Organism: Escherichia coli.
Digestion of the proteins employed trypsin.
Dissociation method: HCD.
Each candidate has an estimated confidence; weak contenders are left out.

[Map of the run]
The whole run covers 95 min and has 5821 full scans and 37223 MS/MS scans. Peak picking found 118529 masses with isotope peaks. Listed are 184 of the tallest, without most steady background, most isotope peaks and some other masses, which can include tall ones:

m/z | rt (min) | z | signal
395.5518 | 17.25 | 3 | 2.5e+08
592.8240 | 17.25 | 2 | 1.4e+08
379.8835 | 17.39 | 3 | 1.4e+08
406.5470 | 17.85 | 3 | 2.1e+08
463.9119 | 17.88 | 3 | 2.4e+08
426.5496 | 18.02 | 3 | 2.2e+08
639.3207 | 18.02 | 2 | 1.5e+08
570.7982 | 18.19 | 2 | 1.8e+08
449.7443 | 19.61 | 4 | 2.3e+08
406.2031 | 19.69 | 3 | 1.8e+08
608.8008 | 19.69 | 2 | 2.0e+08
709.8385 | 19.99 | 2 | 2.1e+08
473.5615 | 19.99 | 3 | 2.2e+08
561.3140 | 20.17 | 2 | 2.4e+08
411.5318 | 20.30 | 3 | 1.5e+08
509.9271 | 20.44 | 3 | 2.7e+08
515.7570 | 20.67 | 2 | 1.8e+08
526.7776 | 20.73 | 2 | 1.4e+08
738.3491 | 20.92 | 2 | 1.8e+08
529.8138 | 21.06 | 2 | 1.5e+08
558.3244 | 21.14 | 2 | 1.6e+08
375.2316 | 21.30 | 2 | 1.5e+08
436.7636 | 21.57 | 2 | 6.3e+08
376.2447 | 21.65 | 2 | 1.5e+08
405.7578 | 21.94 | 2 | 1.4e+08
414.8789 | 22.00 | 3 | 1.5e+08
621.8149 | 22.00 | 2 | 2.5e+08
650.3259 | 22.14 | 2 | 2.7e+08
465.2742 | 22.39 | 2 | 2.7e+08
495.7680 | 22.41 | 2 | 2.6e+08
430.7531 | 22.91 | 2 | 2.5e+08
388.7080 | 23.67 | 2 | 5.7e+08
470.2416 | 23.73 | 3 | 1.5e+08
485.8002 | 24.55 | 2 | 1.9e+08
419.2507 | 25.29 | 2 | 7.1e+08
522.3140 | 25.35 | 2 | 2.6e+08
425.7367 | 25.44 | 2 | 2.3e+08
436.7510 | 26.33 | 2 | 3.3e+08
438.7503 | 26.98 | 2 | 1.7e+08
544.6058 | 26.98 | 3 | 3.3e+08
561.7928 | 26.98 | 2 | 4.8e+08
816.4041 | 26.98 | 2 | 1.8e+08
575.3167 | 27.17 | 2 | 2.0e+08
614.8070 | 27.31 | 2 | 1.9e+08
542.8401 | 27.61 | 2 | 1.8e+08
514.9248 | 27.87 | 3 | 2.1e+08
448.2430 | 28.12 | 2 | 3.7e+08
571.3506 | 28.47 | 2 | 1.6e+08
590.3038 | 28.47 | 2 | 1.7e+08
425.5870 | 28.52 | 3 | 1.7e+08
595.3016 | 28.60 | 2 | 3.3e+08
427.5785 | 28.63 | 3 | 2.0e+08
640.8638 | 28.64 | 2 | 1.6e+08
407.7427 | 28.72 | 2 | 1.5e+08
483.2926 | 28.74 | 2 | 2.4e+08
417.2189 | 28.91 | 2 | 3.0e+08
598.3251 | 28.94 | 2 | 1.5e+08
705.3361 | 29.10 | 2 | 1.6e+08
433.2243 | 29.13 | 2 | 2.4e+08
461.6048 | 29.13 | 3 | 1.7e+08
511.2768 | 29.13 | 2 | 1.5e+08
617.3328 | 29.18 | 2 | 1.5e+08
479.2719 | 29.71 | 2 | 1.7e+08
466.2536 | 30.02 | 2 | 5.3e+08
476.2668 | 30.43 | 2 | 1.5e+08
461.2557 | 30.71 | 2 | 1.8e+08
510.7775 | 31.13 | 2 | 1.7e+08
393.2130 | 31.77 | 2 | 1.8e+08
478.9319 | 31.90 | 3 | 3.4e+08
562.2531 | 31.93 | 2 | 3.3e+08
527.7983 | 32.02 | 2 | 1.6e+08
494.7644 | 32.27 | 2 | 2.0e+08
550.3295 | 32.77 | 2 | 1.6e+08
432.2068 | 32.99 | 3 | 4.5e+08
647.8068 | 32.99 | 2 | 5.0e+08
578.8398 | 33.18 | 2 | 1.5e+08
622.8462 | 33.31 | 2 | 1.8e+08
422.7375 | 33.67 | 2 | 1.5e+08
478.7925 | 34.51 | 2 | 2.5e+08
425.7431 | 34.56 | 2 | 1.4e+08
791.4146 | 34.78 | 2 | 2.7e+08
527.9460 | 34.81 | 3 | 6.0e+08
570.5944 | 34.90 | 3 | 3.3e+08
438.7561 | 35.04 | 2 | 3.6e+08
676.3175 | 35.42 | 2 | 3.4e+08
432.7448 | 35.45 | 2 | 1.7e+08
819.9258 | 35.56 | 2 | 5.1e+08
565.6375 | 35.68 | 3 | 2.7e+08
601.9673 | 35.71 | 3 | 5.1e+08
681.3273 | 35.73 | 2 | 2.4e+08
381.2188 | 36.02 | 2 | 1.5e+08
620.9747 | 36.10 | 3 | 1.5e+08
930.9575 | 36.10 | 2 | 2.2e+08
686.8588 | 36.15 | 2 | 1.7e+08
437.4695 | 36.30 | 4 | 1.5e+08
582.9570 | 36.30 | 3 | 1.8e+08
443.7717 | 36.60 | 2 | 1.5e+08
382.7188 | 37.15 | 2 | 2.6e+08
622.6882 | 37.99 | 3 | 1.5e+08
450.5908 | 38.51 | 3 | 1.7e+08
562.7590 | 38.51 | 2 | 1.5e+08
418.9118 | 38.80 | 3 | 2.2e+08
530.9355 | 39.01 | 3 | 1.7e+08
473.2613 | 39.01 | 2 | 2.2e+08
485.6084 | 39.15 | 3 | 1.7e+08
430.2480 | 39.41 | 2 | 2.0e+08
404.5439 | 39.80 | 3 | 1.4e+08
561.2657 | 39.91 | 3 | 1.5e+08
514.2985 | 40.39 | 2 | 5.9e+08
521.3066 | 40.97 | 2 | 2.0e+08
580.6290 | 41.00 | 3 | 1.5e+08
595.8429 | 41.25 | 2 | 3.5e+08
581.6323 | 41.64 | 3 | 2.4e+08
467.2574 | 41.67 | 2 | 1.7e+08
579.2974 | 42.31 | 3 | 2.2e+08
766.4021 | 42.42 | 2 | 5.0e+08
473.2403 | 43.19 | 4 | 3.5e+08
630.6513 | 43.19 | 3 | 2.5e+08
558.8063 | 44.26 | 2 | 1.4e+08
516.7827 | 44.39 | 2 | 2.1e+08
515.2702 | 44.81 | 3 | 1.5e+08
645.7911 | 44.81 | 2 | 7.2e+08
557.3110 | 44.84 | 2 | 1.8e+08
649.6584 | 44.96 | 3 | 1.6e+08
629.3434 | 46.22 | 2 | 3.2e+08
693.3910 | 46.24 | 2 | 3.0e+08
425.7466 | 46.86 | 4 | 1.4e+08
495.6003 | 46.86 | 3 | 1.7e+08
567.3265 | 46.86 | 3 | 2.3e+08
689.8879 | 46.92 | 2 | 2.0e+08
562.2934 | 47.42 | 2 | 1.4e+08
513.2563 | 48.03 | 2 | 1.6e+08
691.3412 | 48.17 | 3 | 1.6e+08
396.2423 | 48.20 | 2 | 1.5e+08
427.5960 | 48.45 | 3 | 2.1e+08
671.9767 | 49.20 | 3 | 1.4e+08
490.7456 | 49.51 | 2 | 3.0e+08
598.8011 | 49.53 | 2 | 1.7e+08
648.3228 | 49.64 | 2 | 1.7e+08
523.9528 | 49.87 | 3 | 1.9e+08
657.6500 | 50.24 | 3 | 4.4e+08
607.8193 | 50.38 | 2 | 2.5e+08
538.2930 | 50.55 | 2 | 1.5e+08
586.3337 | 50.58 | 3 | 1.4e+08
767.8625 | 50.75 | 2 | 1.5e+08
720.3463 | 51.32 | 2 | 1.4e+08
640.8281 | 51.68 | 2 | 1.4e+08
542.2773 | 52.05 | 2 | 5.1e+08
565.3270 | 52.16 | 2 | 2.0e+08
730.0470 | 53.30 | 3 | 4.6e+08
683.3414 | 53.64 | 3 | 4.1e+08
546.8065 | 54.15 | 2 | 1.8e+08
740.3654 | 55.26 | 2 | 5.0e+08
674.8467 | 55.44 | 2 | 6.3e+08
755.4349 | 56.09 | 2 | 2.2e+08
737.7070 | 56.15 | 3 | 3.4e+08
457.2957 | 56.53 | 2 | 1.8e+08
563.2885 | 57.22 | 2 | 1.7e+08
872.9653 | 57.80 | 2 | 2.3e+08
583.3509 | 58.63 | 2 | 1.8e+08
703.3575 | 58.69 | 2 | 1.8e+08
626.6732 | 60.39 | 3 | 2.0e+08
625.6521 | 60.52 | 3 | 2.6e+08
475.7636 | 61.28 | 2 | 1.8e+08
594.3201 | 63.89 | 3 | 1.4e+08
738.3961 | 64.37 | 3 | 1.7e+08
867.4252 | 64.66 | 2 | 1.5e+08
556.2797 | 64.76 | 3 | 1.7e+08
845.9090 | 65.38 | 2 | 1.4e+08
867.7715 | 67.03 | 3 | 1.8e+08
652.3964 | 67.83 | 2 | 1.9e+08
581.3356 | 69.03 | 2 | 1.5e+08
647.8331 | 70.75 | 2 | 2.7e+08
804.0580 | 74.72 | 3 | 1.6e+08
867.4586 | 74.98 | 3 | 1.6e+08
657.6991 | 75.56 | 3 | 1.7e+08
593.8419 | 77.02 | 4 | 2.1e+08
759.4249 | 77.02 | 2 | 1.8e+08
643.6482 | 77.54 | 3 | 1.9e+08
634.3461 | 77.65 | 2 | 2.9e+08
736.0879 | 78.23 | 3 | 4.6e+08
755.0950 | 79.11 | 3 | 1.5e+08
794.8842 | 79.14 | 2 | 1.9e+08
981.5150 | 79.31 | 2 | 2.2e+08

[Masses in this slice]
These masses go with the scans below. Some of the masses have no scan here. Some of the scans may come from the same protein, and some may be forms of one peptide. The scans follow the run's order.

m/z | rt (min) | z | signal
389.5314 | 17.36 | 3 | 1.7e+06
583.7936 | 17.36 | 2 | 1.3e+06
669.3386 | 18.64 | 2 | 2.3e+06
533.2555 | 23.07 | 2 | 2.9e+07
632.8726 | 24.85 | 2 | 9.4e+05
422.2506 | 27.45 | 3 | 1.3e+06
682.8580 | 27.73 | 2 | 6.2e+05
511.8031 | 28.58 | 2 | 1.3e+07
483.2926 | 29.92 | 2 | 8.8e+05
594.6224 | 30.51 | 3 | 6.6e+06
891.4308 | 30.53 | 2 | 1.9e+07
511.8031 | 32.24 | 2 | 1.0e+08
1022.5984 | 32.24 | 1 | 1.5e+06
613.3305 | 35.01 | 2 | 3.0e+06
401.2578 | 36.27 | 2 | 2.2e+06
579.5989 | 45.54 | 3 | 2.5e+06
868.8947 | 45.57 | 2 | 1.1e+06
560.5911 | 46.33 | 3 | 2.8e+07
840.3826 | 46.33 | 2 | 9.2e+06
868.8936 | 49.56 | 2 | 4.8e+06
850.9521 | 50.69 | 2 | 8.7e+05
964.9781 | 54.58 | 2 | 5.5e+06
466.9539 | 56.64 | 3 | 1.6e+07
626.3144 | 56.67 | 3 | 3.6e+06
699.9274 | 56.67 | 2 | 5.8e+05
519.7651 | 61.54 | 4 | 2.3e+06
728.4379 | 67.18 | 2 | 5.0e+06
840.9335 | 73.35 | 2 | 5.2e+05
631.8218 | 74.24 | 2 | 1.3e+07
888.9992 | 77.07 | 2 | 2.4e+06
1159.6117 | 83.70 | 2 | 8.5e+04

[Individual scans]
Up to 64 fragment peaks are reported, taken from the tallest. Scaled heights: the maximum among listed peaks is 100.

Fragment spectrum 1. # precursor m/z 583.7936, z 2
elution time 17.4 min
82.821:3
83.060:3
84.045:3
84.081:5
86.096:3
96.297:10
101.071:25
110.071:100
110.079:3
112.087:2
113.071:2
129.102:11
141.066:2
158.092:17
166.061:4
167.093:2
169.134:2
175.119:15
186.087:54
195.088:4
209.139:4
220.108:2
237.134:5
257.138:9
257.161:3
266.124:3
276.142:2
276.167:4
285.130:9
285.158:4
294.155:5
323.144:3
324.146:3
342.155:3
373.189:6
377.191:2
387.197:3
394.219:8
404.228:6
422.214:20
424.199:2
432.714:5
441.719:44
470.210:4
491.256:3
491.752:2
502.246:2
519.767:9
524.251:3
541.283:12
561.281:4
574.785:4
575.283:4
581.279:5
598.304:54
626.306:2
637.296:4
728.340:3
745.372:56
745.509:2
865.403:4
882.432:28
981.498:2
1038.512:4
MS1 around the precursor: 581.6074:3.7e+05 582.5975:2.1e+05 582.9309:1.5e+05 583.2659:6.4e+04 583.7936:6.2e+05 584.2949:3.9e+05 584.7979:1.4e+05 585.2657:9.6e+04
Fragment annotation:
- 175.119: y1
- 276.167: y2
- 404.228: y3
- 541.283: y4
- 598.304: y5
- 745.372: y6
- 373.189: y6++
- 882.432: y7
- 441.719: y7++
- 981.498: y8
- 491.256: y8++
- 1038.512: y9
- 519.767: y9++
- 186.087: b2
- 285.158: b3
- 422.214: b4
- 626.306: b6
- 387.197: y3-NH3
- 524.251: y4-NH3
- 581.279: y5-NH3
- 728.340: y6-NH3
- 865.403: y7-NH3
- 432.714: y7-H2O++
- 276.142: b5-H2O++
- 101.071: a1
- 158.092: a2
- 257.161: a3
- 394.219: a4
- 574.785: precursor-H2O++
- 575.283: precursor-NH3++
- 167.093: internal GH-CO
- 195.088: internal GH
- 209.139: internal VH-CO
- 237.134: internal VH
- 266.124: internal HQ
- 294.155: internal GVH
- 323.144: internal GHQ
- 342.155: internal HFG
- 470.210: internal FGHQ
- 84.045: imm. Q-NH3
- 110.071: imm. H
- 112.087: imm. R-NH3
Sequence: [Carbamidomethyl]-AGVHFGHQTR
Est. probability: 90%
Runners-up: none close
Protein: Small ribosomal subunit protein uS2 (rpsB, P0A7V2)

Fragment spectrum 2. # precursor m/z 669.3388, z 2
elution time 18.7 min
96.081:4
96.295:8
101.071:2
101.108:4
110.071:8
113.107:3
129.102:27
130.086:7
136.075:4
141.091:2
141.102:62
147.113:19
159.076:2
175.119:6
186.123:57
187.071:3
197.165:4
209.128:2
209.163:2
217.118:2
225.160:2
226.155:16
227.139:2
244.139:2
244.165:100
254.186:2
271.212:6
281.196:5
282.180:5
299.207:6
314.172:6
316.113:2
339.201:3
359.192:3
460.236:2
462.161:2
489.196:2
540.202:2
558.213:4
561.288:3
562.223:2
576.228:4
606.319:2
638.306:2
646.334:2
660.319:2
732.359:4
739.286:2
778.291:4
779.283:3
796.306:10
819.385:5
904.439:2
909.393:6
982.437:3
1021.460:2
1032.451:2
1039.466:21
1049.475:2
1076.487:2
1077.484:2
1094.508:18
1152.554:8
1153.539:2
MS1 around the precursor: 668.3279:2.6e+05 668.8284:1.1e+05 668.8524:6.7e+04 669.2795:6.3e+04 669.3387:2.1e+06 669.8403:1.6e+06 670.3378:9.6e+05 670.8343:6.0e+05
Fragment annotation:
- 147.113: y1
- 244.165: y2
- 359.192: y3
- 460.236: y4
- 561.288: y5
- 732.359: y7
- 819.385: y8
- 982.437: y9
- 1039.466: y10
- 1152.554: y11
- 186.123: b1
- 299.207: b2
- 606.319: b5
- 1094.508: b10
- 129.102: y1-H2O
- 130.086: y1-NH3
- 226.155: y2-H2O
- 227.139: y2-NH3
- 1021.460: y10-H2O
- 281.196: b2-H2O
- 282.180: b2-NH3
- 339.201: b3-NH3
- 1077.484: b10-NH3
- 271.212: a2
- 101.108: imm. K
- 136.075: imm. Y
Sequence: [Carbamidomethyl]-KLGYSGNTTDPK
Est. probability: 85%
Runners-up: K[Carbamidomethyl]LGYSGNTTDPK, 5%
Protein: Spermidine/putrescine-binding periplasmic protein (potD, P0AFK9)

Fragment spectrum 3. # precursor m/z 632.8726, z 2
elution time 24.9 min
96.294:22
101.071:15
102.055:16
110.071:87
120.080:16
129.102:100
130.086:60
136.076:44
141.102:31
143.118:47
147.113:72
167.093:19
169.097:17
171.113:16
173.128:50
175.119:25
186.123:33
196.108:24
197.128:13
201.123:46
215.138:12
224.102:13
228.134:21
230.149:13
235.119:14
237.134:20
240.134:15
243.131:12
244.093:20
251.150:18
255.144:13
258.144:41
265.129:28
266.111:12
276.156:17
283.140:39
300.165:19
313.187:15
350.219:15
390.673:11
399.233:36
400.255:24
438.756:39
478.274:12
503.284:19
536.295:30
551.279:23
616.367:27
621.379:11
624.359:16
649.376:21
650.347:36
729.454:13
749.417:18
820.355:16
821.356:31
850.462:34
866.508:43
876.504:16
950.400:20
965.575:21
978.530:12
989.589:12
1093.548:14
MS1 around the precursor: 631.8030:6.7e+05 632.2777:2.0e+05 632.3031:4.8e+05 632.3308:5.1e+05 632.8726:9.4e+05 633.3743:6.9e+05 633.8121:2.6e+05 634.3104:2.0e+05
Fragment annotation:
- 147.113: y1
- 276.156: y2
- 503.284: y4
- 616.367: y5
- 729.454: y6
- 866.508: y7
- 965.575: y8
- 300.165: b2
- 399.233: b3
- 536.295: b4
- 649.376: b5
- 876.504: b7
- 438.756: b7++
- 989.589: b8
- 129.102: y1-H2O
- 130.086: y1-NH3
- 258.144: y2-H2O
- 283.140: b2-NH3
- 621.379: a5
- 624.359: precursor-NH3++
- 350.219: internal VHI
- 478.274: internal HIIN
- 102.055: imm. E
- 110.071: imm. H
Sequence: [Carbamidomethyl]-NKVHIINLEK
Est. probability: 65%
Runners-up: NK[Carbamidomethyl]VHIINLEK, 10%
Protein: Small ribosomal subunit protein uS2 (rpsB, P0A7V2), if the peptide is right

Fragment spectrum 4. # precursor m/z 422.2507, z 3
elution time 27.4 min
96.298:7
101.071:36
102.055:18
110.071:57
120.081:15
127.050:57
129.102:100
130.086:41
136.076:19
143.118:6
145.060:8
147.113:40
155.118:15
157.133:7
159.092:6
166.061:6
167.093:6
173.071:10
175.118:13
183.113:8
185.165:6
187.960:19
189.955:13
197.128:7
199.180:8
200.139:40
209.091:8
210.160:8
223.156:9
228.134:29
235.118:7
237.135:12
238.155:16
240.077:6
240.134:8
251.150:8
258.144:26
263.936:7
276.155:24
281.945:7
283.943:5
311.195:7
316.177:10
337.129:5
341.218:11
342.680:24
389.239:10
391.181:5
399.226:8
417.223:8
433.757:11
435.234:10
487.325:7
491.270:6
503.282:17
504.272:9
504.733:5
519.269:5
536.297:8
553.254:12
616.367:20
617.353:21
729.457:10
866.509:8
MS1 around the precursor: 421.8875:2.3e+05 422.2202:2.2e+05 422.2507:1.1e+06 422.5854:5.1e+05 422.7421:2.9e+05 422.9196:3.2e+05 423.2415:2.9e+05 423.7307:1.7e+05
Fragment annotation:
- 147.113: y1
- 276.155: y2
- 389.239: y3
- 503.282: y4
- 616.367: y5
- 729.457: y6
- 866.509: y7
- 433.757: y7++
- 536.297: b4
- 129.102: y1-H2O
- 130.086: y1-NH3
- 258.144: y2-H2O
- 519.269: b4-NH3
- 341.218: internal IIN
- 102.055: imm. E
- 110.071: imm. H
Sequence: [Carbamidomethyl]-NKVHIINLEK
Est. probability: 40%
Runners-up: NK[Carbamidomethyl]VHIINLEK, 25%
Protein: Small ribosomal subunit protein uS2 (rpsB, P0A7V2), if the peptide is right

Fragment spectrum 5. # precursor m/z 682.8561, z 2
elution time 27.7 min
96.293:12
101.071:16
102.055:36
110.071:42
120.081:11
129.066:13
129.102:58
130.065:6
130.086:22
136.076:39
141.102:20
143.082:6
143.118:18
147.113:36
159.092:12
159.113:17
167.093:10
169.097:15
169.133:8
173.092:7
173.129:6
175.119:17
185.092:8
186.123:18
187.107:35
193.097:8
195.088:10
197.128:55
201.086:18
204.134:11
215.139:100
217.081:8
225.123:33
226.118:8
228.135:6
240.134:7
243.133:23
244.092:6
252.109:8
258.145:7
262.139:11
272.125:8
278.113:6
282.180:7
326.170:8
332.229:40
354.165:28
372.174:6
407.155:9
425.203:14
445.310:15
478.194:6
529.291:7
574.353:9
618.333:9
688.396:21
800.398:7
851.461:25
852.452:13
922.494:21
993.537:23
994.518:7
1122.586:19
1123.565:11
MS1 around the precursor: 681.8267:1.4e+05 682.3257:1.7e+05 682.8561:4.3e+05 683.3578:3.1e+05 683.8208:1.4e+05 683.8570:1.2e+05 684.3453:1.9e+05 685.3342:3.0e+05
Fragment annotation:
- 147.113: y1
- 332.229: y2
- 445.310: y3
- 574.353: y4
- 688.396: y5
- 851.461: y6
- 922.494: y7
- 993.537: y8
- 1122.586: y9
- 618.333: y10++
- 243.133: b2
- 372.174: b3
- 129.102: y1-H2O
- 130.086: y1-NH3
- 225.123: b2-H2O
- 354.165: b3-H2O
- 425.203: b4-H2O
- 102.055: a1
- 215.139: a2
- 143.082: internal AA
- 173.092: internal EA-CO
- 201.086: internal EA
- 244.092: internal NE
- 272.125: internal EAA
- 278.113: internal YN
- 407.155: internal YNE
- 478.194: internal AYNE
- 136.076: imm. Y
Sequence: EIEAAYNELK[Carbamidomethyl]K
Est. probability: 75%
Runners-up: none close
Protein: Spermidine/putrescine-binding periplasmic protein (potD, P0AFK9), if the peptide is right

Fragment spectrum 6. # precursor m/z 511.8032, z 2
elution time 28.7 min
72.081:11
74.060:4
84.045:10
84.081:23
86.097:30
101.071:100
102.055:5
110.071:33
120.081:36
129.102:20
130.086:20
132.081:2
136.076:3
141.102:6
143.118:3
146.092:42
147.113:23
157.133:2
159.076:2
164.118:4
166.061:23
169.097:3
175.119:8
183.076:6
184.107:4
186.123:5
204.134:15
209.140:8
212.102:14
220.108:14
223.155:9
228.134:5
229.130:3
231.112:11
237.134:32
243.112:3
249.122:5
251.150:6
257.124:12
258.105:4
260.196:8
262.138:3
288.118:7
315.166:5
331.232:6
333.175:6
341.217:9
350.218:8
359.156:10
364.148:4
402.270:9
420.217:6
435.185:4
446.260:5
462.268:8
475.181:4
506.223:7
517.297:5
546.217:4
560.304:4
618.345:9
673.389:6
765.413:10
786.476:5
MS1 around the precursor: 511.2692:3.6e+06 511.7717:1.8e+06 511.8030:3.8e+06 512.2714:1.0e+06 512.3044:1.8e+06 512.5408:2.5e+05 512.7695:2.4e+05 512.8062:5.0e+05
Fragment annotation:
- 147.113: y1
- 333.175: y2
- 446.260: y3
- 560.304: y4
- 673.389: y5
- 786.476: y6
- 462.268: y7++
- 237.134: b2
- 350.218: b3
- 129.102: y1-H2O
- 130.086: y1-NH3
- 315.166: y2-H2O
- 209.140: a2
- 341.217: internal IIN
- 72.081: imm. V
- 84.081: imm. K-NH3
- 86.097: imm. L/I
- 110.071: imm. H
Sequence: VHIINLE[Carbamidomethyl]K
Est. probability: 75%
Runners-up: none close
Protein: Small ribosomal subunit protein uS2 (rpsB, P0A7V2), if the peptide is right

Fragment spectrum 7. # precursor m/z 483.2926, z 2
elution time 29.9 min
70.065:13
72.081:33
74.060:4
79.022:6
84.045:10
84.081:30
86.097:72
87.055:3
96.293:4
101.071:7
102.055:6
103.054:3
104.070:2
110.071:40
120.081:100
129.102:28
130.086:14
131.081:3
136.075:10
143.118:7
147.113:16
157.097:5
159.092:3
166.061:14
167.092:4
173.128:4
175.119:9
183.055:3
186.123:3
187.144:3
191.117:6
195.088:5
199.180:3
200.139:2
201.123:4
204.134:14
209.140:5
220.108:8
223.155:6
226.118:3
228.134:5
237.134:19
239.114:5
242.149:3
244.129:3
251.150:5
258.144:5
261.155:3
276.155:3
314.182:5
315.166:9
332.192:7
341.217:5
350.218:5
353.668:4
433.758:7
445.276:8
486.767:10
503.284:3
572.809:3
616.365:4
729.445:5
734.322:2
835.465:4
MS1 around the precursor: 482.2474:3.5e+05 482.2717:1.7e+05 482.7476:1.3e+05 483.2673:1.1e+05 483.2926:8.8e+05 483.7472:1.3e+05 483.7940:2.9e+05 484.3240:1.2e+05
Fragment annotation:
- 147.113: y1
- 276.155: y2
- 503.284: y4
- 616.365: y5
- 729.445: y6
- 433.758: y7++
- 237.134: b2
- 350.218: b3
- 129.102: y1-H2O
- 130.086: y1-NH3
- 258.144: y2-H2O
- 209.140: a2
- 341.217: internal IIN
- 72.081: imm. V
- 84.045: imm. E-H2O
- 84.081: imm. K-NH3
- 86.097: imm. L/I
- 87.055: imm. N
- 102.055: imm. E
- 110.071: imm. H
Sequence: VHIINLEK
Est. probability: 99%
Runners-up: none close
Protein: Small ribosomal subunit protein uS2 (rpsB, P0A7V2)

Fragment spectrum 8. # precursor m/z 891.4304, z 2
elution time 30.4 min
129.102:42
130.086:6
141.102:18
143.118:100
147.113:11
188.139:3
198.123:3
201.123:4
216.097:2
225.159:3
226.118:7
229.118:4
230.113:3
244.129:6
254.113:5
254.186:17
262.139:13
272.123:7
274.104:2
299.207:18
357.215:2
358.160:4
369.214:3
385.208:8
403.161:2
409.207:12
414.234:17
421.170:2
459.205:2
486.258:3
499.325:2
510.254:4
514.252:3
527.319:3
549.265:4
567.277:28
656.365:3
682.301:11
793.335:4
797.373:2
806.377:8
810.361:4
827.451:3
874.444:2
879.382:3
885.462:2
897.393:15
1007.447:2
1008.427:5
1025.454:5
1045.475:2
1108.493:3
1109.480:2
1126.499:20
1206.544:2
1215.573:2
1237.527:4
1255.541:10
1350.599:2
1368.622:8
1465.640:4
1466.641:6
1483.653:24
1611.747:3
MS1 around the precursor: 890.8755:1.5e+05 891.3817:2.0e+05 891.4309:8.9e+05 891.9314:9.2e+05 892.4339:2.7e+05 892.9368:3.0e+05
Fragment annotation:
- 147.113: y1
- 262.139: y2
- 409.207: y3
- 510.254: y4
- 567.277: y5
- 682.301: y6
- 810.361: y7
- 897.393: y8
- 1025.454: y9
- 1126.499: y10
- 1255.541: y11
- 1368.622: y12
- 1483.653: y13
- 1611.747: y14
- 806.377: y14++
- 299.207: b2
- 414.234: b3
- 527.319: b4
- 656.365: b5
- 885.462: b7
- 1215.573: b10
- 129.102: y1-H2O
- 130.086: y1-NH3
- 244.129: y2-H2O
- 549.265: y5-H2O
- 793.335: y7-NH3
- 879.382: y8-H2O
- 1007.447: y9-H2O
- 1008.427: y9-NH3
- 1108.493: y10-H2O
- 1109.480: y10-NH3
- 1237.527: y11-H2O
- 1465.640: y13-H2O
- 797.373: y14-H2O++
- 143.118: a1
- 499.325: a4
- 201.123: internal DL-CO
- 216.097: internal QS
- 229.118: internal DL
- 230.113: internal TQ
- 274.104: internal DGT
- 357.215: internal KDL
- 358.160: internal DLE
- 421.170: internal DGTF
- 459.205: internal DLET
- 486.258: internal KDLE
- 1466.641: y13-H2O isotope
Sequence: [Carbamidomethyl]-LKDLETQSQDGTFDK
Est. probability: 85%
Runners-up: none close
Protein: Small ribosomal subunit protein uS2 (rpsB, P0A7V2)

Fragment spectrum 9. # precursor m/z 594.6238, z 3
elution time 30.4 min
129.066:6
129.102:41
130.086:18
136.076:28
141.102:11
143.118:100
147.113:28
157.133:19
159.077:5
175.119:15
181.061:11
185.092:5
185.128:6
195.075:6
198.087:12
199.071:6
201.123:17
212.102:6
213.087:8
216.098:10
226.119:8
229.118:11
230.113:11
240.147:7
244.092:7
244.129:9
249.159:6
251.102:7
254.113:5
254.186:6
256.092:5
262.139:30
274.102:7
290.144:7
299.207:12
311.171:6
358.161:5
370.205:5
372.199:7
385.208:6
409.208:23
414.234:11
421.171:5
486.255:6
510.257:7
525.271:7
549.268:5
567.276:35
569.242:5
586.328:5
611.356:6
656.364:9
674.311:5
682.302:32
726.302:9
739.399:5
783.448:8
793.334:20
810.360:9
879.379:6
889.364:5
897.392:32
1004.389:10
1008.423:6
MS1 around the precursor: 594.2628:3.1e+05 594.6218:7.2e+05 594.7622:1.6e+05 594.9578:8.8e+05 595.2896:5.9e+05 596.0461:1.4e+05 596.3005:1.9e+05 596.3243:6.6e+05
The same neutral mass as scan 8, in a different charge state and at about the same time. The peaks in common include scan 8's y1, y2, y3, y4, y5, y6, y7 and y8.
Fragment annotation:
- 147.113: y1
- 262.139: y2
- 409.208: y3
- 510.257: y4
- 567.276: y5
- 682.302: y6
- 810.360: y7
- 897.392: y8
- 299.207: b2
- 414.234: b3
- 656.364: b5
- 129.102: y1-H2O
- 130.086: y1-NH3
- 244.129: y2-H2O
- 549.268: y5-H2O
- 793.334: y7-NH3
- 879.379: y8-H2O
- 1008.423: y9-NH3
- 141.102: b2-H2O++
- 739.399: b6-H2O
- 370.205: b6-H2O++
- 143.118: a1
- 159.077: internal GT
- 198.087: internal QS-H2O
- 201.123: internal DL-CO
- 212.102: internal TQ-H2O
- 216.098: internal QS
- 229.118: internal DL
- 230.113: internal TQ
- 244.092: internal QD
- 256.092: internal DGT-H2O
- 274.102: internal DGT
- 358.161: internal DLE
- 421.171: internal DGTF
- 486.255: internal KDLE
Sequence: [Carbamidomethyl]-LKDLETQSQDGTFDK
Est. probability: 65%
Runners-up: LK[Carbamidomethyl]DLETQSQDGTFDK, 10%
Protein: Small ribosomal subunit protein uS2 (rpsB, P0A7V2), if the peptide is right

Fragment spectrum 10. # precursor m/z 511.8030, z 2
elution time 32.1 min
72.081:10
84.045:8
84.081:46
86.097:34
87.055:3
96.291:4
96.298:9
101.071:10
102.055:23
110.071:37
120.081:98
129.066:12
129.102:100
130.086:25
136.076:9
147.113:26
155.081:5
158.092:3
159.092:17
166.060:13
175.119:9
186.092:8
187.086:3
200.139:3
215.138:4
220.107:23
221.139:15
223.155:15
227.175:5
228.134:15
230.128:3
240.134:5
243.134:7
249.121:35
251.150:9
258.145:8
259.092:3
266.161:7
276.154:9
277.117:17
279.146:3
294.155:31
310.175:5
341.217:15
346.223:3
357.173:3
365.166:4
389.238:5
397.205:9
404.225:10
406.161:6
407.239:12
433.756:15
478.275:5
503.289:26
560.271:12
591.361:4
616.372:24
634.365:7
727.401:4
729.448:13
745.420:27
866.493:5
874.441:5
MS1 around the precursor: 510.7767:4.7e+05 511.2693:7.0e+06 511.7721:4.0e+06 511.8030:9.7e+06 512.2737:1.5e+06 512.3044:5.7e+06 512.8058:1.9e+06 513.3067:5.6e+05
Compared with scan 7, the neutral mass is about 57.02 Da heavier. Shared peaks include that scan's y1, y2, y6 and y7++. Moved by the same mass: that scan's b2 to 294.155, b3 to 407.239.
Fragment annotation:
- 147.113: y1
- 276.154: y2
- 389.238: y3
- 729.448: y6
- 433.756: y7++
- 294.155: b2
- 407.239: b3
- 634.365: b5
- 130.086: y1-NH3
- 258.145: y2-H2O
- 129.102: a1
- 266.161: a2
- 200.139: internal IN-CO
- 215.138: internal LE-CO
- 223.155: internal HI-CO
- 227.175: internal II
- 228.134: internal IN
- 243.134: internal LE
- 251.150: internal HI
- 341.217: internal IIN
- 357.173: internal NLE
- 478.275: internal HIIN
- 72.081: imm. V
- 84.045: imm. E-H2O
- 84.081: imm. K-NH3
- 86.097: imm. L/I
- 87.055: imm. N
- 102.055: imm. E
- 110.071: imm. H
Sequence: [Carbamidomethyl]-VHIINLEK
Est. probability: 90%
Runners-up: none close
Protein: Small ribosomal subunit protein uS2 (rpsB, P0A7V2)

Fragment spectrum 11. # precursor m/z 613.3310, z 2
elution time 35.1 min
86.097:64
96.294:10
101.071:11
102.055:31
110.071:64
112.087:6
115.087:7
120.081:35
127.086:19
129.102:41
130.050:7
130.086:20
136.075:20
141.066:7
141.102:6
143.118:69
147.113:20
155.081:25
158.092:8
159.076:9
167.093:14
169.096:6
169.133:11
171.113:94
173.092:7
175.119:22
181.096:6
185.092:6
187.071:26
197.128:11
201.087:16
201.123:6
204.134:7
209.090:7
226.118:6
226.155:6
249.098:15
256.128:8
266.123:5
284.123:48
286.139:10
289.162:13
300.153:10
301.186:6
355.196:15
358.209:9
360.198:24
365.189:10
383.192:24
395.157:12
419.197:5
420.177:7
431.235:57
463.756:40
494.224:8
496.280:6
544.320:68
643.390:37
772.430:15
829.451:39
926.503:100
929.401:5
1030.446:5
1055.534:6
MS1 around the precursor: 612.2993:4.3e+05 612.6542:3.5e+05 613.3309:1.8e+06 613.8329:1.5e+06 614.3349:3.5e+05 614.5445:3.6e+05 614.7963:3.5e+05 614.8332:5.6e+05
Fragment annotation:
- 175.119: y1
- 289.162: y3
- 360.198: y4
- 431.235: y5
- 544.320: y6
- 643.390: y7
- 772.430: y8
- 829.451: y9
- 926.503: y10
- 463.756: y10++
- 171.113: b2
- 300.153: b3
- 158.092: y1-NH3
- 143.118: a2
- 127.086: internal PG-CO
- 155.081: internal PG
- 159.076: internal GE-CO
- 173.092: internal AE-CO
- 187.071: internal GE
- 201.087: internal AE
- 284.123: internal EPG
- 286.139: internal GEV
- 383.192: internal PGEV
- 86.097: imm. L/I
- 102.055: imm. E
- 112.087: imm. R-NH3
Sequence: VAEPGEVLAAGGR
Est. probability: 99%
Runners-up: none close
Protein: Uncharacterized protein YhiI (yhiI, P37626)

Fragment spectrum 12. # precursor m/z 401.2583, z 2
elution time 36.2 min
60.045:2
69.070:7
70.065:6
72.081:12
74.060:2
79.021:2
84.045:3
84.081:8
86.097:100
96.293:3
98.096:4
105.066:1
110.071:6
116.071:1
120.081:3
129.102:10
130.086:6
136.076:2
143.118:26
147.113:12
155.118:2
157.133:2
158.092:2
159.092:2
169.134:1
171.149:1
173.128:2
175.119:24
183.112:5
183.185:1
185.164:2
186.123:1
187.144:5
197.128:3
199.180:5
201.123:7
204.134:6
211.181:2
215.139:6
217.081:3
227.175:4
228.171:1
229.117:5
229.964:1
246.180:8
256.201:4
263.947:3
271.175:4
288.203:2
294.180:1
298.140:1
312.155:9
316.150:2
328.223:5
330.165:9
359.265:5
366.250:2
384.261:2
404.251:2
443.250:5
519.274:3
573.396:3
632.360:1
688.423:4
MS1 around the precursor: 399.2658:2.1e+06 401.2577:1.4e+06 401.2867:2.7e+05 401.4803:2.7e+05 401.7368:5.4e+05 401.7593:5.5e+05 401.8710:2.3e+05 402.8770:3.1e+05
Fragment annotation:
- 147.113: y1
- 246.180: y2
- 359.265: y3
- 573.396: y5
- 688.423: y6
- 229.117: b2
- 330.165: b3
- 443.250: b4
- 129.102: y1-H2O
- 130.086: y1-NH3
- 228.171: y2-H2O
- 312.155: b3-H2O
- 201.123: a2
- 187.144: internal TI-CO
- 197.128: internal TI-H2O
- 199.180: internal IL-CO
- 215.139: internal TI
- 217.081: internal DT
- 227.175: internal IL
- 328.223: internal TIL
- 72.081: imm. V
- 74.060: imm. T
- 84.081: imm. K-NH3
- 86.097: imm. L/I
Sequence: IDTILVK
Est. probability: 99%
Runners-up: none close
Protein: Uncharacterized protein YhiI (yhiI, P37626)

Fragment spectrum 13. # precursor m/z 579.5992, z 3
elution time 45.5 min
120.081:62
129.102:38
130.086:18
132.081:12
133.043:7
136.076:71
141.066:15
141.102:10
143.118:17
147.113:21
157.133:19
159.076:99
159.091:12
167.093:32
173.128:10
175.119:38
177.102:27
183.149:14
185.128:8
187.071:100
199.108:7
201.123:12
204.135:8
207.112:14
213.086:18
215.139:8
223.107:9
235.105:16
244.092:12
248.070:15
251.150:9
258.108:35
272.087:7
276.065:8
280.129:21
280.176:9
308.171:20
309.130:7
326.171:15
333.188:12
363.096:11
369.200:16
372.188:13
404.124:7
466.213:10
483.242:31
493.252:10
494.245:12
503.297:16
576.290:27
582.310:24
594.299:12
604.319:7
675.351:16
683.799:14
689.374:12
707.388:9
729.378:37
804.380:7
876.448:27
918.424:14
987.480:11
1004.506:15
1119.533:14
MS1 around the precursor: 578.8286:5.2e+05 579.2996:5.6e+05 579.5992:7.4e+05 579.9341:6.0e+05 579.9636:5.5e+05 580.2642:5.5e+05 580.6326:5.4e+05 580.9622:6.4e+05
Fragment annotation:
- 175.119: y1
- 369.200: y2
- 483.242: y3
- 582.310: y4
- 729.378: y5
- 876.448: y6
- 1004.506: y7
- 1119.533: y8
- 683.799: y10++
- 187.071: b2
- 258.108: b3
- 466.213: y3-NH3
- 987.480: y7-NH3
- 494.245: y7-NH3++
- 159.076: a2
- 157.133: internal AL-CO
- 173.128: internal LS-CO
- 185.128: internal AL
- 201.123: internal LS
- 244.092: internal DQ
- 248.070: internal SC[Carbamidomethyl]
- 276.065: internal C[Carbamidomethyl]D
- 309.130: internal NH[Carbamidomethyl]
- 363.096: internal SC[Carbamidomethyl]D
- 404.124: internal C[Carbamidomethyl]DQ
- 120.081: imm. F
- 133.043: imm. C(cam)
Sequence: DAALSC[Carbamidomethyl]DQFFVNH[Carbamidomethyl]R
Est. probability: 90%
Runners-up: none close
Protein: Small ribosomal subunit protein uS2 (rpsB, P0A7V2)

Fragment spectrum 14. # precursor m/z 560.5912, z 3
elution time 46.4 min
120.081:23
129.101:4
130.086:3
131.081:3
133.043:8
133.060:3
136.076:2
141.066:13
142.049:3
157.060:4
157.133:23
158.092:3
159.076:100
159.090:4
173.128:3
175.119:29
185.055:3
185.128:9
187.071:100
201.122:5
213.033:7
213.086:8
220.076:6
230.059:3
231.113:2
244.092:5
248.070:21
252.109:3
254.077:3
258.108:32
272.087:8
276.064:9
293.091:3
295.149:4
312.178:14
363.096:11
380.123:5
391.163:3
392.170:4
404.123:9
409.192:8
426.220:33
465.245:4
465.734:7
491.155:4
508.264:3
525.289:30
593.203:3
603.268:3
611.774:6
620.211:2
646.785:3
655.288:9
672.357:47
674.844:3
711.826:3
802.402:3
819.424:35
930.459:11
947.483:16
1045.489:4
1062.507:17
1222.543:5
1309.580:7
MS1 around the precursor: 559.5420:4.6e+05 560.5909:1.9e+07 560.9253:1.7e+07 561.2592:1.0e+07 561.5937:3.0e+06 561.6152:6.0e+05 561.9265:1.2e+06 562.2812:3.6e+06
Compared with scan 13, the neutral mass is about 57.02 Da lighter. Recurring here: scan 13's b2, b3 and y1. Moved by the same mass: scan 13's y2 to 312.178, y3 to 426.220, y4 to 525.289, y5 to 672.357, y6 to 819.424.
Fragment annotation:
- 175.119: y1
- 312.178: y2
- 426.220: y3
- 525.289: y4
- 672.357: y5
- 819.424: y6
- 947.483: y7
- 1062.507: y8
- 1222.543: y9
- 611.774: y9++
- 1309.580: y10
- 655.288: y10++
- 711.826: y11++
- 187.071: b2
- 258.108: b3
- 158.092: y1-NH3
- 295.149: y2-NH3
- 409.192: y3-NH3
- 508.264: y4-NH3
- 802.402: y6-NH3
- 930.459: y7-NH3
- 465.734: y7-NH3++
- 1045.489: y8-NH3
- 159.076: a2
- 157.133: internal AL-CO
- 173.128: internal LS-CO
- 185.128: internal AL
- 201.122: internal LS
- 220.076: internal SC[Carbamidomethyl]-CO
- 230.059: internal SC[Carbamidomethyl]-H2O
- 244.092: internal DQ
- 248.070: internal SC[Carbamidomethyl]
- 252.109: internal NH
- 276.064: internal C[Carbamidomethyl]D
- 363.096: internal SC[Carbamidomethyl]D
- 391.163: internal DQF
- 404.123: internal C[Carbamidomethyl]DQ
- 491.155: internal SC[Carbamidomethyl]DQ
- 120.081: imm. F
- 133.043: imm. C(cam)
Sequence: DAALSC[Carbamidomethyl]DQFFVNHR
Est. probability: 99%
Runners-up: none close
Protein: Small ribosomal subunit protein uS2 (rpsB, P0A7V2)

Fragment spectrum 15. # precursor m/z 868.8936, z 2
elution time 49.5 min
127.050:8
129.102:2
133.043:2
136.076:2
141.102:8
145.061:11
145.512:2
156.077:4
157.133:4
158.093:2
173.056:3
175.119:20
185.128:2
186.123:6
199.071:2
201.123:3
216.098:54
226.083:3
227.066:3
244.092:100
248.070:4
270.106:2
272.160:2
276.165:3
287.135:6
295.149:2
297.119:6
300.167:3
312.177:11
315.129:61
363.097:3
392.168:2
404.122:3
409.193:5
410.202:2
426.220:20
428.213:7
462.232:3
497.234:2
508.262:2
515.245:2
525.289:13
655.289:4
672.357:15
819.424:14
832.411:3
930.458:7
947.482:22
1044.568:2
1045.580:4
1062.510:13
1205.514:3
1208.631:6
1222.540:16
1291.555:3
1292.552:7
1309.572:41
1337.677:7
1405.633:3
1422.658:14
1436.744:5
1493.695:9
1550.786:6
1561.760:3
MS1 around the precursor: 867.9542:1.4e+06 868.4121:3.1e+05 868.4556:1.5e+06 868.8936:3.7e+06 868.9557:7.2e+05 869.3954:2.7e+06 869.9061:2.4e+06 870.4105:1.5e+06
Against scan 14, this peptide measures about 57.02 Da heavier. Shared peaks include that scan's y4, y5, y6, y7, y8, y9, y10 and y10++. Shifted by that mass: scan 14's b2 to 244.092, b3 to 315.129.
Fragment annotation:
- 175.119: y1
- 312.177: y2
- 426.220: y3
- 525.289: y4
- 672.357: y5
- 819.424: y6
- 947.482: y7
- 1062.510: y8
- 1222.540: y9
- 1309.572: y10
- 655.289: y10++
- 1422.658: y11
- 1493.695: y12
- 173.056: b1
- 244.092: b2
- 315.129: b3
- 428.213: b4
- 515.245: b5
- 158.093: y1-NH3
- 295.149: y2-NH3
- 409.193: y3-NH3
- 508.262: y4-NH3
- 930.458: y7-NH3
- 1205.514: y9-NH3
- 1291.555: y10-H2O
- 1292.552: y10-NH3
- 1405.633: y11-NH3
- 226.083: b2-H2O
- 297.119: b3-H2O
- 410.202: b4-H2O
- 497.234: b5-H2O
- 145.061: a1
- 216.098: a2
- 287.135: a3
- 157.133: internal AL-CO
- 185.128: internal AL
- 201.123: internal LS
- 248.070: internal SC[Carbamidomethyl]
- 272.160: internal ALS
- 363.097: internal SC[Carbamidomethyl]D
- 404.122: internal C[Carbamidomethyl]DQ
- 133.043: imm. C(cam)
Sequence: [Carbamidomethyl]-DAALSC[Carbamidomethyl]DQFFVNHR
Est. probability: 85%
Runners-up: D[Carbamidomethyl]AALSC[Carbamidomethyl]DQFFVNHR, 5%
Protein: Small ribosomal subunit protein uS2 (rpsB, P0A7V2)

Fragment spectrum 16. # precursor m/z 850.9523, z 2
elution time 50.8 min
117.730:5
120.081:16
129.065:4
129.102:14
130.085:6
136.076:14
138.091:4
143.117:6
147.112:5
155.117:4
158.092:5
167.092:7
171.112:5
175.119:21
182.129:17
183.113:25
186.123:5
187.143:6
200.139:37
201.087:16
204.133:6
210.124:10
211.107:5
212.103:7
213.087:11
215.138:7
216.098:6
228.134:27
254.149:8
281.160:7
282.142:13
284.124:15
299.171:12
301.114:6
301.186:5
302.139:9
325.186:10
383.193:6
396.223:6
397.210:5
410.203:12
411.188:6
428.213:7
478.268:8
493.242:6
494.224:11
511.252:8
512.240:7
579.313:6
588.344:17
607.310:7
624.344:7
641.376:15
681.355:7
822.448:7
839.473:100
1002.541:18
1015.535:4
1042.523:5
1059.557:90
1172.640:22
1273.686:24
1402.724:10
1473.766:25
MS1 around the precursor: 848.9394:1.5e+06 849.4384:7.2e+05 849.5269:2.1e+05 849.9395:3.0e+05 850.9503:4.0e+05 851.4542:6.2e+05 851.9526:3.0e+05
Fragment annotation:
- 175.119: y1
- 641.376: y6
- 839.473: y8
- 1002.541: y9
- 1059.557: y10
- 1172.640: y11
- 1273.686: y12
- 1402.724: y13
- 1473.766: y14
- 228.134: b2
- 299.171: b3
- 428.213: b4
- 158.092: y1-NH3
- 822.448: y8-NH3
- 210.124: b2-H2O
- 211.107: b2-NH3
- 281.160: b3-H2O
- 282.142: b3-NH3
- 410.203: b4-H2O
- 411.188: b4-NH3
- 511.252: b5-H2O
- 681.355: b7-H2O
- 1042.523: b10-H2O
- 200.139: a2
- 143.117: internal VA-CO
- 171.112: internal VA
- 187.143: internal TI-CO
- 201.087: internal AE
- 212.103: internal PN
- 215.138: internal TI
- 325.186: internal PNL
- 396.223: internal PNLA
- 136.076: imm. Y
Sequence: QVAETIGYPTPNLAAR
Est. probability: 99%
Runners-up: none close
Protein: Spermidine/putrescine-binding periplasmic protein (potD, P0AFK9)

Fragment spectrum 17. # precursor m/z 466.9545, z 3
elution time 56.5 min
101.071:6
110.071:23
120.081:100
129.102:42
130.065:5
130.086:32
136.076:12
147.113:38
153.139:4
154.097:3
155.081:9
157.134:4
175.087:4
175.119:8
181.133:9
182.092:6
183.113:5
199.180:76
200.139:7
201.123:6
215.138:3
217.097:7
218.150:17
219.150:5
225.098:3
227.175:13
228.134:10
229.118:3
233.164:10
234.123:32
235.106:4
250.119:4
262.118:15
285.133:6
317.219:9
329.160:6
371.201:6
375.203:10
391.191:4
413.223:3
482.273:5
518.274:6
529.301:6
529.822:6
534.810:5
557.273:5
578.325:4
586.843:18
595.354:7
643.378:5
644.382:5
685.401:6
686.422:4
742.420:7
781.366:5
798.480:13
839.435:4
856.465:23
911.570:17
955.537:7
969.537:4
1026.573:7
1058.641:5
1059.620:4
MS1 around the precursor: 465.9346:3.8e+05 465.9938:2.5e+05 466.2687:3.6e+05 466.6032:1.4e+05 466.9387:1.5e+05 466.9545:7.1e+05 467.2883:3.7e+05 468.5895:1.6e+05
Fragment annotation:
- 147.113: y1
- 218.150: y2
- 317.219: y3
- 529.301: y5
- 685.401: y6
- 798.480: y7
- 911.570: y8
- 1058.641: y9
- 529.822: y9++
- 586.843: y10++
- 643.378: y11++
- 227.175: b2
- 129.102: y1-H2O
- 130.086: y1-NH3
- 200.139: y2-H2O
- 201.123: y2-NH3
- 578.325: y10-NH3++
- 199.180: a2
- 228.134: internal IN
- 234.123: internal NF-CO
- 262.118: internal NF
- 375.203: internal INF
- 482.273: internal LRPD
- 120.081: imm. F
Sequence: LINFLLRPDVAK
Est. probability: 99%
Runners-up: none close
Protein: Spermidine/putrescine-binding periplasmic protein (potD, P0AFK9)

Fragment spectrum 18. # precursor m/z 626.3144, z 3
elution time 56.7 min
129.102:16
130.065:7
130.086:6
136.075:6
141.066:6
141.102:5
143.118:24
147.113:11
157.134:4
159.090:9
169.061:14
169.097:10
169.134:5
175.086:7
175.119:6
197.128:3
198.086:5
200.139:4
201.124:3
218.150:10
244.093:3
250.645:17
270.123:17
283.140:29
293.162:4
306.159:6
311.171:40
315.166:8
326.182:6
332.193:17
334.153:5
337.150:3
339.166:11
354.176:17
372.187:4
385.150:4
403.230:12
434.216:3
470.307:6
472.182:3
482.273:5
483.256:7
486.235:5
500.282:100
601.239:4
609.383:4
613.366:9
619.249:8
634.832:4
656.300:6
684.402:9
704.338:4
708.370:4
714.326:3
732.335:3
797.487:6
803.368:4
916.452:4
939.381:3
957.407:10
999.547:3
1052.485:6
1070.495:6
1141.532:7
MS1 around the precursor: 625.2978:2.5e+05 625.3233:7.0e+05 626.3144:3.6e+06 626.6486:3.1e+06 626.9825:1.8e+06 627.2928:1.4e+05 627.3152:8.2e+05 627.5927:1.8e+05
Fragment annotation:
- 147.113: y1
- 218.150: y2
- 332.193: y3
- 403.230: y4
- 500.282: y5
- 250.645: y5++
- 613.366: y6
- 684.402: y7
- 797.487: y8
- 999.547: y10
- 244.093: b3
- 129.102: y1-H2O
- 130.086: y1-NH3
- 200.139: y2-H2O
- 201.124: y2-NH3
- 315.166: y3-NH3
- 483.256: y5-NH3
- 169.061: b2-H2O
- 339.166: b4-H2O
- 486.235: b5-H2O
- 141.102: internal PA-CO
- 169.097: internal PA
- 283.140: internal PAN
- 306.159: internal FW-CO
- 334.153: internal FW
- 354.176: internal PANA
- 159.090: imm. W
Sequence: EGGIFWM[Carbamidomethyl]DSLAIPANAK
Est. probability: 50%
Runners-up: EGGIFWMD[Carbamidomethyl]SLAIPANAK, 5%
Protein: Spermidine/putrescine-binding periplasmic protein (potD, P0AFK9), if the peptide is right

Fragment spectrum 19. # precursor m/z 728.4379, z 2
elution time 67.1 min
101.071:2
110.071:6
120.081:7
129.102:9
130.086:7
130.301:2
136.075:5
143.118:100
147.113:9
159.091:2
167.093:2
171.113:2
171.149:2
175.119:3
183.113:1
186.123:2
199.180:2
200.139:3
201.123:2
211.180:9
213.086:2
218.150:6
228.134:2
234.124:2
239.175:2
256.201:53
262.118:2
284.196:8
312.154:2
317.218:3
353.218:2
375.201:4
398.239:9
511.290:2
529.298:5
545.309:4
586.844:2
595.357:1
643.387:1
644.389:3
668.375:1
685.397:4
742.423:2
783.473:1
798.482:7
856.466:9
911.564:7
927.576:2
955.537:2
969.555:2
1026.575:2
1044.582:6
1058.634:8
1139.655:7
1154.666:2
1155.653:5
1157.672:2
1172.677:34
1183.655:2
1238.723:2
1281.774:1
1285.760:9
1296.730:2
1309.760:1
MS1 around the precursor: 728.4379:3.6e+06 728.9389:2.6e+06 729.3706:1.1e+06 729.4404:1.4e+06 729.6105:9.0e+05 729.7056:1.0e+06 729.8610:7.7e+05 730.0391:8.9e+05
Relative to scan 17, the neutral mass is about 57.02 Da heavier. Recurring here: that scan's y3, y5, y6, y7, y8, y9, y10++ and y11++. Moved by the same mass: that scan's b2 to 284.196.
Fragment annotation:
- 147.113: y1
- 218.150: y2
- 317.218: y3
- 529.298: y5
- 685.397: y6
- 798.482: y7
- 911.564: y8
- 1058.634: y9
- 1172.677: y10
- 586.844: y10++
- 1285.760: y11
- 643.387: y11++
- 171.113: b1
- 284.196: b2
- 398.239: b3
- 545.309: b4
- 927.576: b7
- 1139.655: b9
- 1238.723: b10
- 1309.760: b11
- 129.102: y1-H2O
- 130.086: y1-NH3
- 200.139: y2-H2O
- 201.123: y2-NH3
- 511.290: y5-H2O
- 668.375: y6-NH3
- 1154.666: y10-H2O
- 1155.653: y10-NH3
- 143.118: a1
- 256.201: a2
- 1281.774: a11
- 213.086: internal PD
- 228.134: internal IN
- 234.124: internal NF-CO
- 262.118: internal NF
- 312.154: internal PDV
- 375.201: internal INF
- 120.081: imm. F
Sequence: [Carbamidomethyl]-LINFLLRPDVAK
Est. probability: 80%
Runners-up: none close
Protein: Spermidine/putrescine-binding periplasmic protein (potD, P0AFK9), if the peptide is right

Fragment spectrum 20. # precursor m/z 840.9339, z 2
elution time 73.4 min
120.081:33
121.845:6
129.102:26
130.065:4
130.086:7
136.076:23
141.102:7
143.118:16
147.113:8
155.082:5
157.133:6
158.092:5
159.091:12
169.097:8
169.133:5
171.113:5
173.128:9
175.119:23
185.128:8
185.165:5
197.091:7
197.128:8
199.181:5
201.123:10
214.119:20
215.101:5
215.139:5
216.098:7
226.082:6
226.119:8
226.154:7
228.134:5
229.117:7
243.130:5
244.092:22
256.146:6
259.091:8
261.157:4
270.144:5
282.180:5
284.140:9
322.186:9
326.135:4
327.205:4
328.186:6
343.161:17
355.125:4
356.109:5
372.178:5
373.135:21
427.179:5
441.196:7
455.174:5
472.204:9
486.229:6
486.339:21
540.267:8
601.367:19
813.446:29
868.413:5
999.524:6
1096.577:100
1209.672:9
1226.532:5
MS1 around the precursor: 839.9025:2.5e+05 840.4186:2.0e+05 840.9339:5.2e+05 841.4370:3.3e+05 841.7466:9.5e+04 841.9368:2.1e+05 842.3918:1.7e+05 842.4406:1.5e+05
Fragment annotation:
- 175.119: y1
- 486.339: y4
- 601.367: y5
- 813.446: y7
- 999.524: y8
- 1096.577: y9
- 1209.672: y10
- 214.119: b2
- 343.161: b3
- 472.204: b4
- 868.413: b7
- 158.092: y1-NH3
- 197.091: b2-NH3
- 326.135: b3-NH3
- 455.174: b4-NH3
- 201.123: internal DL-CO
- 216.098: internal NE-CO
- 226.082: internal NE-H2O
- 229.117: internal DL
- 244.092: internal NE
- 256.146: internal PW-CO
- 259.091: internal EE
- 284.140: internal PW
- 328.186: internal DLV
- 355.125: internal NEE-H2O
- 372.178: internal EEL
- 373.135: internal NEE
- 441.196: internal PDDL
- 540.267: internal PDDLV
- 159.091: imm. W
Sequence: VNEELPWPDDLVVR
Est. probability: 99%
Runners-up: none close
Protein: Uncharacterized protein YhiI (yhiI, P37626)

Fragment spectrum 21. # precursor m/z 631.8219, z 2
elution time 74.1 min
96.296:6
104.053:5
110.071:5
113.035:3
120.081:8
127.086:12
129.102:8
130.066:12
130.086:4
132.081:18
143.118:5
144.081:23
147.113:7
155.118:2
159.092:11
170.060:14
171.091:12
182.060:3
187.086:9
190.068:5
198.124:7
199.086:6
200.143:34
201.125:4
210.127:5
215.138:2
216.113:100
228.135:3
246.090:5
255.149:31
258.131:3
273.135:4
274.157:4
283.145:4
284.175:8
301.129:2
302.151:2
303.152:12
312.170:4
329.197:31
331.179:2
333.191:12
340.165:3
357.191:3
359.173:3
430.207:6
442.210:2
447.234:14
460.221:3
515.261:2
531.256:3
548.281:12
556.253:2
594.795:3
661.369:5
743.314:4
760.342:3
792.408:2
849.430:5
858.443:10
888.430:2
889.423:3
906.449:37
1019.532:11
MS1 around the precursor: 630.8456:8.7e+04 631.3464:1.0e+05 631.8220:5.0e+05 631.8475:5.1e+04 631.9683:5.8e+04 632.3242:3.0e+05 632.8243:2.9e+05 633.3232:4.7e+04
Fragment annotation:
- 147.113: y1
- 333.191: y2
- 447.234: y3
- 548.281: y4
- 661.369: y5
- 792.408: y6
- 849.430: y7
- 906.449: y8
- 1019.532: y9
- 357.191: b2
- 129.102: y1-H2O
- 130.086: y1-NH3
- 430.207: y3-NH3
- 531.256: y4-NH3
- 888.430: y8-H2O
- 889.423: y8-NH3
- 216.113: a1
- 329.197: a2
- 215.138: internal LT
- 228.135: internal LGG
- 246.090: internal GGM
- 273.135: internal NW-CO
- 301.129: internal NW
- 302.151: internal GML
- 359.173: internal LGGM
- 460.221: internal MLTN
- 515.261: internal LTNW
- 104.053: imm. M
- 159.092: imm. W
Sequence: [Carbamidomethyl]-WLGGMLTNWK
Est. probability: 70%
Runners-up: none close
Protein: Small ribosomal subunit protein uS2 (rpsB, P0A7V2), if the peptide is right

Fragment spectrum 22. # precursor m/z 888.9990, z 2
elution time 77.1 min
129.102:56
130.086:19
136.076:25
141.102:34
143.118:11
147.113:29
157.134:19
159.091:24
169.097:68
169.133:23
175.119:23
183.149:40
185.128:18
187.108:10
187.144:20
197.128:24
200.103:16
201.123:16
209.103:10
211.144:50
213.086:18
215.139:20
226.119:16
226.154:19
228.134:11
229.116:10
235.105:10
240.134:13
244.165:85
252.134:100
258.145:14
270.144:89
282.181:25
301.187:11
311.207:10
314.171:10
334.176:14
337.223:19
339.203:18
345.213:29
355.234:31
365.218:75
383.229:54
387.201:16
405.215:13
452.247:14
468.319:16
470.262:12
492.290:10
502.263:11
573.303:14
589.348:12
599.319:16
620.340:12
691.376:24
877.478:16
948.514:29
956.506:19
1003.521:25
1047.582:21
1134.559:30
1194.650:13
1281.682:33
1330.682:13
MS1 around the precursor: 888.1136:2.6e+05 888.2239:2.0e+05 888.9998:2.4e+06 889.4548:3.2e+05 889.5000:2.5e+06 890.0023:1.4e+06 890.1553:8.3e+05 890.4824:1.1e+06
Fragment annotation:
- 147.113: y1
- 244.165: y2
- 345.213: y3
- 620.340: y5
- 691.376: y6
- 877.478: y8
- 948.514: y9
- 1047.582: y10
- 1194.650: y11
- 1281.682: y12
- 211.144: b2
- 282.181: b3
- 383.229: b4
- 129.102: y1-H2O
- 130.086: y1-NH3
- 226.154: y2-H2O
- 365.218: b4-H2O
- 183.149: a2
- 355.234: a4
- 240.134: internal VAS-H2O
- 252.134: internal PAT-H2O
- 258.145: internal VAS
- 270.144: internal PAT
- 334.176: internal SFV
- 405.215: internal SFVA
- 470.262: internal PATIS
Sequence: IPATISFVASVAQFTPK
Est. probability: 99%
Runners-up: none close
Protein: Uncharacterized protein YhiI (yhiI, P37626)

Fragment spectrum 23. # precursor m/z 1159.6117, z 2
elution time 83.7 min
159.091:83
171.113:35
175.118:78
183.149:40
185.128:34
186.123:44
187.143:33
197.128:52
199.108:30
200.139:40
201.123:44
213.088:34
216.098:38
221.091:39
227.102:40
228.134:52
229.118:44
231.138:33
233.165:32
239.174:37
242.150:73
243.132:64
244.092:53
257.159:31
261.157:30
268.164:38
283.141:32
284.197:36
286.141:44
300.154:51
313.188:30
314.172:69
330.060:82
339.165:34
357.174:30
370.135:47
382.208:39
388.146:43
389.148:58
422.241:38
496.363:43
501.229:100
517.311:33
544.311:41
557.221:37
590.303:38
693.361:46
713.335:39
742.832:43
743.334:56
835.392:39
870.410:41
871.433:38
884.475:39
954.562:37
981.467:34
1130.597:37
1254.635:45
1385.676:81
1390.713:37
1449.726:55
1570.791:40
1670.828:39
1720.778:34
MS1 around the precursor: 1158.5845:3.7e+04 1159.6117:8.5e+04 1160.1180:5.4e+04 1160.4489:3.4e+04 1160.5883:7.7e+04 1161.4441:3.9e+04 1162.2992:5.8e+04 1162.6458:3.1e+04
Fragment annotation: none
Sequence: unknown

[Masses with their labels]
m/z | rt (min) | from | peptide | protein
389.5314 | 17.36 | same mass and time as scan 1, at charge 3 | [Carbamidomethyl]-AGVHFGHQTR | rpsB
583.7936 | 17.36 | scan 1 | [Carbamidomethyl]-AGVHFGHQTR | rpsB
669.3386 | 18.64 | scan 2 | [Carbamidomethyl]-KLGYSGNTTDPK (site uncertain) | potD
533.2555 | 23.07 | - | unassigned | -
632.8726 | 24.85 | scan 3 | [Carbamidomethyl]-NKVHIINLEK (uncertain) | rpsB, if the peptide is right
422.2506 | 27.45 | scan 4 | [Carbamidomethyl]-NKVHIINLEK (only a guess) | rpsB, if the peptide is right
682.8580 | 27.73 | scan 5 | EIEAAYNELK[Carbamidomethyl]K (uncertain) | potD, if the peptide is right
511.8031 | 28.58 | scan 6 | VHIINLE[Carbamidomethyl]K (uncertain) | rpsB, if the peptide is right
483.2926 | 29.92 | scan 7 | VHIINLEK | rpsB
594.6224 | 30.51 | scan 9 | [Carbamidomethyl]-LKDLETQSQDGTFDK (uncertain) | rpsB, if the peptide is right
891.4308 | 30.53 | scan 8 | [Carbamidomethyl]-LKDLETQSQDGTFDK | rpsB
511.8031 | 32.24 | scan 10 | [Carbamidomethyl]-VHIINLEK | rpsB
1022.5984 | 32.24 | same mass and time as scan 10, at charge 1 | [Carbamidomethyl]-VHIINLEK | rpsB
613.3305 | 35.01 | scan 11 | VAEPGEVLAAGGR | yhiI
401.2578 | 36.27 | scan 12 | IDTILVK | yhiI
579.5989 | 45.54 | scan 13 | DAALSC[Carbamidomethyl]DQFFVNH[Carbamidomethyl]R | rpsB
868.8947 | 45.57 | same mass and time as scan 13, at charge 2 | DAALSC[Carbamidomethyl]DQFFVNH[Carbamidomethyl]R | rpsB
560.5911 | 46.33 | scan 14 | DAALSC[Carbamidomethyl]DQFFVNHR | rpsB
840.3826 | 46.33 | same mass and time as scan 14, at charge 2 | DAALSC[Carbamidomethyl]DQFFVNHR | rpsB
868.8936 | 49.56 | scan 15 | [Carbamidomethyl]-DAALSC[Carbamidomethyl]DQFFVNHR (site uncertain) | rpsB
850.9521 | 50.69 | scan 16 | QVAETIGYPTPNLAAR | potD
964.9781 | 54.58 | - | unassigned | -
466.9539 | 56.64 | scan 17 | LINFLLRPDVAK | potD
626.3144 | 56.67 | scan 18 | EGGIFWM[Carbamidomethyl]DSLAIPANAK (only a guess) | potD, if the peptide is right
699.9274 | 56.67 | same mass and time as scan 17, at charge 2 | LINFLLRPDVAK | potD
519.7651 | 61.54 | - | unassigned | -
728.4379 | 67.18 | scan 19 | [Carbamidomethyl]-LINFLLRPDVAK (uncertain) | potD, if the peptide is right
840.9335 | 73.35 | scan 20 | VNEELPWPDDLVVR | yhiI
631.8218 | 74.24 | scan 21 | [Carbamidomethyl]-WLGGMLTNWK (uncertain) | rpsB, if the peptide is right
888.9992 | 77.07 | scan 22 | IPATISFVASVAQFTPK | yhiI
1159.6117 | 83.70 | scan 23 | unassigned | -

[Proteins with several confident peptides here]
- Scans 1, 7, 8, 10, 13, 14 and 15: 4 peptides of Small ribosomal subunit protein uS2 (rpsB, P0A7V2). These scans cover residues 12-21, 38-45, 82-95 and 114-128 of its 241 residues. Scans 3, 4, 6, 9 and 21 may belong here too.
- Scans 2, 16 and 17: 3 peptides of Spermidine/putrescine-binding periplasmic protein (potD, P0AFK9). These scans cover residues 179-190 and 274-301 of its 348 residues. Scans 5, 18 and 19 may belong here too.
- Scans 11, 12, 20 and 22: 4 peptides of Uncharacterized protein YhiI (yhiI, P37626). These scans cover residues 58-64, 226-238, 280-296 and 339-352 of its 355 residues.